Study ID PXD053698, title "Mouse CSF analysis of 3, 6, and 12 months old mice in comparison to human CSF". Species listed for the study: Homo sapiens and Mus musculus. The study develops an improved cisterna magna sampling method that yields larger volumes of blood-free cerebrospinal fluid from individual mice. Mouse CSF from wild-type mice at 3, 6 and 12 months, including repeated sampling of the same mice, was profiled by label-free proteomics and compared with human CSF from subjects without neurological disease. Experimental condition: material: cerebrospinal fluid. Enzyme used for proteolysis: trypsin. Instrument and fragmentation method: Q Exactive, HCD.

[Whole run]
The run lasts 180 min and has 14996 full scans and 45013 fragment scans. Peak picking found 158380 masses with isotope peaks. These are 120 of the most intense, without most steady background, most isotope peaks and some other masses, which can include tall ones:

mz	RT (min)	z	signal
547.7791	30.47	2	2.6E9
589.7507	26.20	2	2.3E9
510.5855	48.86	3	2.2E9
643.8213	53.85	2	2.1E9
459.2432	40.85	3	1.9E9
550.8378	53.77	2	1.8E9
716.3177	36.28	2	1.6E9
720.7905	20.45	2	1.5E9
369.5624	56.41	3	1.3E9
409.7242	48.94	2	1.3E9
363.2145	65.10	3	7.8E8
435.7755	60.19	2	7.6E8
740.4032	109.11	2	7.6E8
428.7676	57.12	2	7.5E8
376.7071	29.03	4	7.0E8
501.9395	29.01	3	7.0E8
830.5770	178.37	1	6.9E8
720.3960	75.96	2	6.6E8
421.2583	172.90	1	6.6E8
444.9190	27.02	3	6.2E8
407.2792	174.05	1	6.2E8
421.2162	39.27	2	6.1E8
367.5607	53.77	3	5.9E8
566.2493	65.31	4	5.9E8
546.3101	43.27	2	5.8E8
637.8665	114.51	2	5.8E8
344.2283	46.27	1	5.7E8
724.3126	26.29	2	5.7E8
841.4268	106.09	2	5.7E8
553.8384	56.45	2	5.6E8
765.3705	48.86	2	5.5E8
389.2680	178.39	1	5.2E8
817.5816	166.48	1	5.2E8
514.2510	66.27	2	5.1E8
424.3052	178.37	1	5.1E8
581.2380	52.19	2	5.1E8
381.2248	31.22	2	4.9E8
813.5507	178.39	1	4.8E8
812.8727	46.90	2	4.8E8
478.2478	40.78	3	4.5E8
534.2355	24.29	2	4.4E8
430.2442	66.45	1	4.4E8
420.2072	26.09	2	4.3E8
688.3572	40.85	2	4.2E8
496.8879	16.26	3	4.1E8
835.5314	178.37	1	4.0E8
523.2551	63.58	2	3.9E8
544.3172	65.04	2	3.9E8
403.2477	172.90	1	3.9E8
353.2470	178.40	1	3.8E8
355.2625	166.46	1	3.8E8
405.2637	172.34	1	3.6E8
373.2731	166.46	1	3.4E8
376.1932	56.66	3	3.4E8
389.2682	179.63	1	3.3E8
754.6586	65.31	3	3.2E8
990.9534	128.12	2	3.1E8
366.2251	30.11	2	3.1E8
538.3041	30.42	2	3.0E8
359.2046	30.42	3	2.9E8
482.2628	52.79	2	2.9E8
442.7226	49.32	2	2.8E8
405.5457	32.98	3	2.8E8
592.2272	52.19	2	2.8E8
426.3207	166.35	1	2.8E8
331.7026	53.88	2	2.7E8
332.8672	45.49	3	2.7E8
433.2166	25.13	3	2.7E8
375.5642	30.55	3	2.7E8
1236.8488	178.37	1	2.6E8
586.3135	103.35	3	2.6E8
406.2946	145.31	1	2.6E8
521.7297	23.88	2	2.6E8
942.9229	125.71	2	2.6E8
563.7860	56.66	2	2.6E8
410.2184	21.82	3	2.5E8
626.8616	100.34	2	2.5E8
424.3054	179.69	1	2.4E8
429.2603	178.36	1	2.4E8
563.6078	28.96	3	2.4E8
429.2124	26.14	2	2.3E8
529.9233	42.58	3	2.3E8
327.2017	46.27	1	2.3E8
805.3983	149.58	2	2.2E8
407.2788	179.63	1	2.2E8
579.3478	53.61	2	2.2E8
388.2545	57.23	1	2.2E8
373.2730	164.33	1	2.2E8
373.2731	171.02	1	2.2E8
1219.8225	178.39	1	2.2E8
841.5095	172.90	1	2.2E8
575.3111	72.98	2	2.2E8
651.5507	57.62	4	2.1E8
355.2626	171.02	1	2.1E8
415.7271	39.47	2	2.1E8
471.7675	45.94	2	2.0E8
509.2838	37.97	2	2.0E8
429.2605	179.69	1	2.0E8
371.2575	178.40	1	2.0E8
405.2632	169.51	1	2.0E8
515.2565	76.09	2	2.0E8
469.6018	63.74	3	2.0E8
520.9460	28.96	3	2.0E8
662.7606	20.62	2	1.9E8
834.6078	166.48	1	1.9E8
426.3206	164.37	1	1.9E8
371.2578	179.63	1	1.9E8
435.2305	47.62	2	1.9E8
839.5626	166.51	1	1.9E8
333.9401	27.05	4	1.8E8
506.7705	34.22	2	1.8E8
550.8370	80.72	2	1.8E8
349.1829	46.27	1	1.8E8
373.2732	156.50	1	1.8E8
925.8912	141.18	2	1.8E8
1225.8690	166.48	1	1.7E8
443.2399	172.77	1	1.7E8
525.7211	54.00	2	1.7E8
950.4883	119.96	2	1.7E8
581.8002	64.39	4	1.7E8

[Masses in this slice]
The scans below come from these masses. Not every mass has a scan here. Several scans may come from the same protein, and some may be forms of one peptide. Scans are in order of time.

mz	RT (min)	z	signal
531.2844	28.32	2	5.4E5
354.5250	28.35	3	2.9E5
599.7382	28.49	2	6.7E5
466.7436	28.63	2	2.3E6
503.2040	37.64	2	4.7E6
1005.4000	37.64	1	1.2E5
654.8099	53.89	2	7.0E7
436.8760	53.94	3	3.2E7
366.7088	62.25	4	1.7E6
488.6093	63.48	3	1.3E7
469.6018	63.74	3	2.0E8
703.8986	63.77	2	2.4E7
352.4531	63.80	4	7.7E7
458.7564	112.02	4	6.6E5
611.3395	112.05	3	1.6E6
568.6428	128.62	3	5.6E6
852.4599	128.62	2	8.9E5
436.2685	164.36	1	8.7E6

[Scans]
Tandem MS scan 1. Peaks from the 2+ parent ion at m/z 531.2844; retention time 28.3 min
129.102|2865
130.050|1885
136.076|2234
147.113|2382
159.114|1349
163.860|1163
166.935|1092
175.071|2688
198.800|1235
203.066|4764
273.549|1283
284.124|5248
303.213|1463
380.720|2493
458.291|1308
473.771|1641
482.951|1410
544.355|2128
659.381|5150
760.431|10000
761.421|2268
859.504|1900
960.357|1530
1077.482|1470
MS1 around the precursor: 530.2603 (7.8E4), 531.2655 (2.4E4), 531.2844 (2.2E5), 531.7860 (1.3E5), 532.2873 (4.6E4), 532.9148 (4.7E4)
Peaks accounted for:
147.113 y1 +K
303.213 y2 +R
544.355 y4 +QI
659.381 y5 +N(+0.98)
760.431 y6 +T
380.720 y6^2+
859.504 y7 +V
473.771 y8^2+ +S
203.066 b2 +DS
129.102 y1-H2O
284.124 b3-H2O
175.071 a2
Hits: {"DSVTN(+0.98)QIRK": "98%"}

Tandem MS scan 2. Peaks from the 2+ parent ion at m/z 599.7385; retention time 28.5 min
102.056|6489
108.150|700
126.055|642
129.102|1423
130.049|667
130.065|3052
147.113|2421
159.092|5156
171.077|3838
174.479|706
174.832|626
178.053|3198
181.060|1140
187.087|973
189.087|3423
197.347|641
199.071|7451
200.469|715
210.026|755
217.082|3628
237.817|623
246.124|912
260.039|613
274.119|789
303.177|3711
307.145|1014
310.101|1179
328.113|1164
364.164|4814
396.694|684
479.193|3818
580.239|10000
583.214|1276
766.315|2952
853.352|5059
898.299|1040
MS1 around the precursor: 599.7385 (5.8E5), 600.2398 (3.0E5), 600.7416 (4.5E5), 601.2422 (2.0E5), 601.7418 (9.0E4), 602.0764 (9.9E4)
Peaks accounted for:
147.113 y1 +K
307.145 y2 +C(+57.02)
364.164 y3 +G
479.193 y4 +D
580.239 y5 +T
766.315 y6 +W
853.352 y7 +S
217.082 b2 +ES
129.102 y1-H2O
199.071 b2-H2O
328.113 b3-H2O
102.056 a1
189.087 a2
246.124 int(SW-CO)
274.119 int(SW)
159.092 immonium W
Hits: {"ESESWTDGC(+57.02)K": "99%"}

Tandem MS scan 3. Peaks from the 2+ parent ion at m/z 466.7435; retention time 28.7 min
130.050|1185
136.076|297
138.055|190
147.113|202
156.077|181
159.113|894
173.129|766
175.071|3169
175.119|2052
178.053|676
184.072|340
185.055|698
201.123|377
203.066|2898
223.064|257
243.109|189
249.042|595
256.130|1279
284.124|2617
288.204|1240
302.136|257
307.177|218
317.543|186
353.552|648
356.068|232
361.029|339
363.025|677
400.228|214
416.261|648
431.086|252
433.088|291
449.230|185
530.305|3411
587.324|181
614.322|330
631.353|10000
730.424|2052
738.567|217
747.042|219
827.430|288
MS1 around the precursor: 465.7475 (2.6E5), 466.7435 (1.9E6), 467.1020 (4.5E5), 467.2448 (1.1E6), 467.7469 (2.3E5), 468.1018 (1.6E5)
Compared with scan 1, this peptide measures about 129.08 Da lighter. Recurring here: scan 1's b2. Shifted by that mass: that scan's y5 to 530.305 (y4 here), y6 to 631.353 (y5 here), y7 to 730.424 (y6 here).
Peaks accounted for:
175.119 y1 +R
288.204 y2 +I
416.261 y3 +Q
530.305 y4 +N
631.353 y5 +T
730.424 y6 +V
203.066 b2 +DS
302.136 b3 +V
614.322 y5-NH3
307.177 y5-H2O^2+
400.228 y7-H2O^2+
185.055 b2-H2O
284.124 b3-H2O
175.071 a2
173.129 int(VT-CO)
201.123 int(VT)
243.109 int(NQ)
Hits: {"DSVTNQIR": "99%"}

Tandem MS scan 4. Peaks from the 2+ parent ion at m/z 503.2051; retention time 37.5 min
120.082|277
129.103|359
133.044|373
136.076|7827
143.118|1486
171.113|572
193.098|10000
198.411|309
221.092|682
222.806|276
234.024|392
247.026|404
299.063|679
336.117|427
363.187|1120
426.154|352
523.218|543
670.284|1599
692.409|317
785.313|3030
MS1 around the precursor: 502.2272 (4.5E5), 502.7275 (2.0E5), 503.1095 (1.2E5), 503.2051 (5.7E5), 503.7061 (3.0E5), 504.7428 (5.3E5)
Peaks accounted for:
363.187 y3 +SEK
523.218 y4 +C(+57.02)
670.284 y5 +F
785.313 y6 +D
221.092 b2 +GY
336.117 b3 +D
129.103 y1-H2O
193.098 a2
120.082 immonium F
133.044 immonium C(cam)
136.076 immonium Y
Hits: {"GYDFC(+57.02)SEK": "99%"}

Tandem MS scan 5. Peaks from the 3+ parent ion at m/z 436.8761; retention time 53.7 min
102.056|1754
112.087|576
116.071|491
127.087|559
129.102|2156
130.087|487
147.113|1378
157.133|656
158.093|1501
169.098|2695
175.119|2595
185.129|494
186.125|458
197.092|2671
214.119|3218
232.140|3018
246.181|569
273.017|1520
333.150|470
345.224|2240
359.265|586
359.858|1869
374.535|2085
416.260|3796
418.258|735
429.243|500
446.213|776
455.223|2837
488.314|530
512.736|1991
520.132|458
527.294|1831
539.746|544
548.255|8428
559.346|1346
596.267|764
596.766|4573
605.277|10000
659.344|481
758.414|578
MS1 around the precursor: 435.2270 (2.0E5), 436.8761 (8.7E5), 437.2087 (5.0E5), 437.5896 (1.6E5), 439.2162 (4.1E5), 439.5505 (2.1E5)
Peaks accounted for:
175.119 y1 +R
232.140 y2 +G
345.224 y3 +L
416.260 y4 +A
659.344 y7 +GGE
758.414 y8 +V
455.223 y9^2+ +E(+21.98)
512.736 y10^2+ +D
548.255 y11^2+ +A
605.277 y12^2+ +N
214.119 b2 +VN
158.093 y1-NH3
527.294 y5-H2O
446.213 y9-H2O^2+
539.746 y11-NH3^2+
596.267 y12-H2O^2+
596.766 y12-NH3^2+
197.092 b2-NH3
186.125 a2
157.133 int(AL-CO)
185.129 int(AL)
102.056 immonium E
112.087 immonium R-NH3
Hits: {"VNADEVGGEALGR and a sodium ion in place of a proton (+21.982 Da), position not fixed by the fragments": "90%"}

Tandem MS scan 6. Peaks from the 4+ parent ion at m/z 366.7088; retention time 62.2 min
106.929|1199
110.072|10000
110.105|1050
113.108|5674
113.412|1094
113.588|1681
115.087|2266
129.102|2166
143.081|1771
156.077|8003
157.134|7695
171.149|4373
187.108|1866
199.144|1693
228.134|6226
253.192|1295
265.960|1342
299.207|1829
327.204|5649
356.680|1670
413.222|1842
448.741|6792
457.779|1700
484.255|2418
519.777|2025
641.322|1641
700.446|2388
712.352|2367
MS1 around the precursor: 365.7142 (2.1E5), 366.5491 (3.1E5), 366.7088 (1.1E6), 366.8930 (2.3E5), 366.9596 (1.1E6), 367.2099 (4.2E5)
Peaks accounted for:
156.077 y1 +H
641.322 y4 +H(+57.02)KY
712.352 y5 +A
356.680 y5^2+
413.222 y6^2+ +L
448.741 y7^2+ +A
484.255 y8^2+ +A
519.777 y9^2+ +A
199.144 b2 +VV
327.204 b4 +AG
171.149 a2
299.207 a4
115.087 int(AA-CO)
143.081 int(AA)
228.134 int(VAG)
110.072 immonium H
Hits: {"VVAGVAAALAH(+57.02)KYH": "35%", "VVAGVAAALAHK(+57.02)YH": "35%", "something else": "30%"}
The fragments leave the site open.

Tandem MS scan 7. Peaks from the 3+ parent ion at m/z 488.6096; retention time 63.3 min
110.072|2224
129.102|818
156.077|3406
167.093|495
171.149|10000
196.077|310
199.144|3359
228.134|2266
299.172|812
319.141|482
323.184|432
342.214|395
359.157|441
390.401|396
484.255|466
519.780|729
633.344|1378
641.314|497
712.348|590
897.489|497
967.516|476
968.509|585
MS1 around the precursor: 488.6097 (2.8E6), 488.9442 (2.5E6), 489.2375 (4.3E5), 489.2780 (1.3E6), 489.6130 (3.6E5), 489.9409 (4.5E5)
Peaks accounted for:
156.077 y1 +H
319.141 y2 +Y
641.314 y4 +H(+57.02)K
712.348 y5 +A
967.516 y8 +AAL
484.255 y8^2+
519.780 y9^2+ +A
633.344 y12^2+ +AGV
199.144 b2 +VV
171.149 a2
228.134 int(VAG)
299.172 int(AGVA)
323.184 int(H(+57.02)K)
110.072 immonium H
Hits: {"VVAGVAAALAH(+57.02)KYH": "40%", "VVAGVAAALAHK(+57.02)YH": "35%", "something else": "25%"}
The fragments leave the site open.

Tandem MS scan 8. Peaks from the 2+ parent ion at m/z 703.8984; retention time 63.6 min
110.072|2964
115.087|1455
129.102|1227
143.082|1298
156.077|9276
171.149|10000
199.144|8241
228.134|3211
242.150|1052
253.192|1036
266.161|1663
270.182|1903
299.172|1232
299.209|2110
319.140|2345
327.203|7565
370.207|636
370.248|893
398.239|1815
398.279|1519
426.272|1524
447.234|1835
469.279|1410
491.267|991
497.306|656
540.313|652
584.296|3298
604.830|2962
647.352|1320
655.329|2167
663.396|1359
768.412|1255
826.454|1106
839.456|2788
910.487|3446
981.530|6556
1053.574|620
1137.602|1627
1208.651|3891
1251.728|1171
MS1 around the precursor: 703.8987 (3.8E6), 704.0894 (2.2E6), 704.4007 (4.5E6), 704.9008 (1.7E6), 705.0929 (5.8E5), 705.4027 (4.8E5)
Peaks accounted for:
156.077 y1 +H
319.140 y2 +Y
447.234 y3 +K
584.296 y4 +H
655.329 y5 +A
768.412 y6 +L
839.456 y7 +A
910.487 y8 +A
981.530 y9 +A
491.267 y9^2+
1137.602 y11 +GV
1208.651 y12 +A
604.830 y12^2+
199.144 b2 +VV
270.182 b3 +A
327.203 b4 +G
426.272 b5 +V
497.306 b6 +A
1251.728 b13
171.149 a2
299.209 a4
398.279 a5
115.087 int(AA-CO)
143.082 int(AA)
228.134 int(VAG)
242.150 int(VAA)
266.161 int(HK)
299.172 int(AGVA)
110.072 immonium H
Hits: {"VVAGVAAALAHKYH": "99%"}

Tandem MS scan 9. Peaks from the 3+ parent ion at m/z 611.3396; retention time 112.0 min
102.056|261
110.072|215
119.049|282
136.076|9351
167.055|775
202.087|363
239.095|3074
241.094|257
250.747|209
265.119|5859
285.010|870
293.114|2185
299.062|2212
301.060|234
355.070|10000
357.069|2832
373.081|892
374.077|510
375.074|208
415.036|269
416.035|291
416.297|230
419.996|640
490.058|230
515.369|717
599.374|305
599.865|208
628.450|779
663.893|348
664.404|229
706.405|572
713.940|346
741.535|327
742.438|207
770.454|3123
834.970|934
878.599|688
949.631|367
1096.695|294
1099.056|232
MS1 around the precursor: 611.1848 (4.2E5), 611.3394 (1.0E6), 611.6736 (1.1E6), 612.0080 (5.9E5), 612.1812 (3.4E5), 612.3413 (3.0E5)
Peaks accounted for:
416.297 y3 +LRK
515.369 y4 +V
628.450 y5 +I
741.535 y6 +L
878.599 y7 +H
949.631 y8 +A
1096.695 y9 +F
599.374 y10^2+ +T
663.893 y11^2+ +E
770.454 y14^2+ +GGV
834.970 y15^2+ +E
293.114 b2 +YE
265.119 a2
102.056 immonium E
110.072 immonium H
136.076 immonium Y
Hits: {"YEGGVETFAHLIVLRK": "99%"}

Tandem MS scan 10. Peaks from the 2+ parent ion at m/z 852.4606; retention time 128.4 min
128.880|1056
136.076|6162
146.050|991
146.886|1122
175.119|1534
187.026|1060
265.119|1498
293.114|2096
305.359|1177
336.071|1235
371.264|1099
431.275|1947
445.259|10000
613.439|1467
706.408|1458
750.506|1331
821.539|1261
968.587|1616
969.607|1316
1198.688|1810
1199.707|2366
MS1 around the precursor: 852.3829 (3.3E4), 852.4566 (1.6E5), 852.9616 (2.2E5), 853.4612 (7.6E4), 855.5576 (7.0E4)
Compared with scan 9, this peptide measures about 128.09 Da lighter. Recurring here: that scan's b2. Shifted by that mass, divided by the ion's charge: that scan's y6 to 613.439 (y5 here), y7 to 750.506 (y6 here), y8 to 821.539 (y7 here), y9 to 968.587 (y8 here), y14^2+ to 706.408 (y13^2+ here).
Peaks accounted for:
175.119 y1 +R
613.439 y5
750.506 y6 +H
821.539 y7 +A
968.587 y8 +F
1198.688 y10 +ET
706.408 y13^2+ +GGV
293.114 b2 +YE
265.119 a2
136.076 immonium Y
Hits: {"YEGGVETFAHLIVLR": "99%"}

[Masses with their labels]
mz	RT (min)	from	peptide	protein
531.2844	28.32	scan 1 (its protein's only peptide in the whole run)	DSVTN(+0.98)QIRK	Ptprz1 (rests on one peptide)
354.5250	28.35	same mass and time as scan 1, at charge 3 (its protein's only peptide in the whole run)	DSVTN(+0.98)QIRK	Ptprz1 (rests on one peptide)
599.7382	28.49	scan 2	ESESWTDGC(+57.02)K	Nell2
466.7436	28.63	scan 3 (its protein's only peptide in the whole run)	DSVTNQIR	Ptprz1 (rests on one peptide)
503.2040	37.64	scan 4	GYDFC(+57.02)SEK	Nell2
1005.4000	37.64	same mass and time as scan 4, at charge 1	GYDFC(+57.02)SEK	Nell2
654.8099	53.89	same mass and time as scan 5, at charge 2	VNADEVGGEALGR, carrying a sodium ion in place of a proton (+21.982 Da) at an undetermined site	Hbb-bs
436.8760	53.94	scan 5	VNADEVGGEALGR, carrying a sodium ion in place of a proton (+21.982 Da) at an undetermined site	Hbb-bs
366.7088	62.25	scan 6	VVAGVAAALAH(+57.02)KYH (only a guess)	Hbb-bs, if the peptide is right
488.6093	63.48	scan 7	VVAGVAAALAH(+57.02)KYH (only a guess)	Hbb-bs, if the peptide is right
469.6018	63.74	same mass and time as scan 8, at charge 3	VVAGVAAALAHKYH	Hbb-bs
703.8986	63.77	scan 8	VVAGVAAALAHKYH	Hbb-bs
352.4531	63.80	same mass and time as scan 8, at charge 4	VVAGVAAALAHKYH	Hbb-bs
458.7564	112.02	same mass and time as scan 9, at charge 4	YEGGVETFAHLIVLRK	Orm1
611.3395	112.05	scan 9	YEGGVETFAHLIVLRK	Orm1
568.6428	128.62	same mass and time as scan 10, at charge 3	YEGGVETFAHLIVLR	Orm1
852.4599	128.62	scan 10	YEGGVETFAHLIVLR	Orm1
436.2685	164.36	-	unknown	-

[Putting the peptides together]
- Scans 1 and 3: 2 peptides of Receptor-type tyrosine-protein phosphatase zeta (Ptprz1, B9EKR1). These scans cover residues 448-456 of its 2312 residues.
- Scans 2 and 4: 2 peptides of Protein kinase C-binding protein NELL2 (Nell2, Q61220). These scans cover residues 286-295 and 400-407 of its 819 residues.
- Scans 5 and 8: 2 peptides of Beta-globin (Hbb-bs, A8DUK4). These scans cover residues 19-31 and 134-147 of its 147 residues. Scans 6 and 7 may belong here too.
- Scans 9 and 10: 2 peptides of Alpha-1-acid glycoprotein 1 (Orm1, Q60590). These scans cover residues 110-125 of its 207 residues.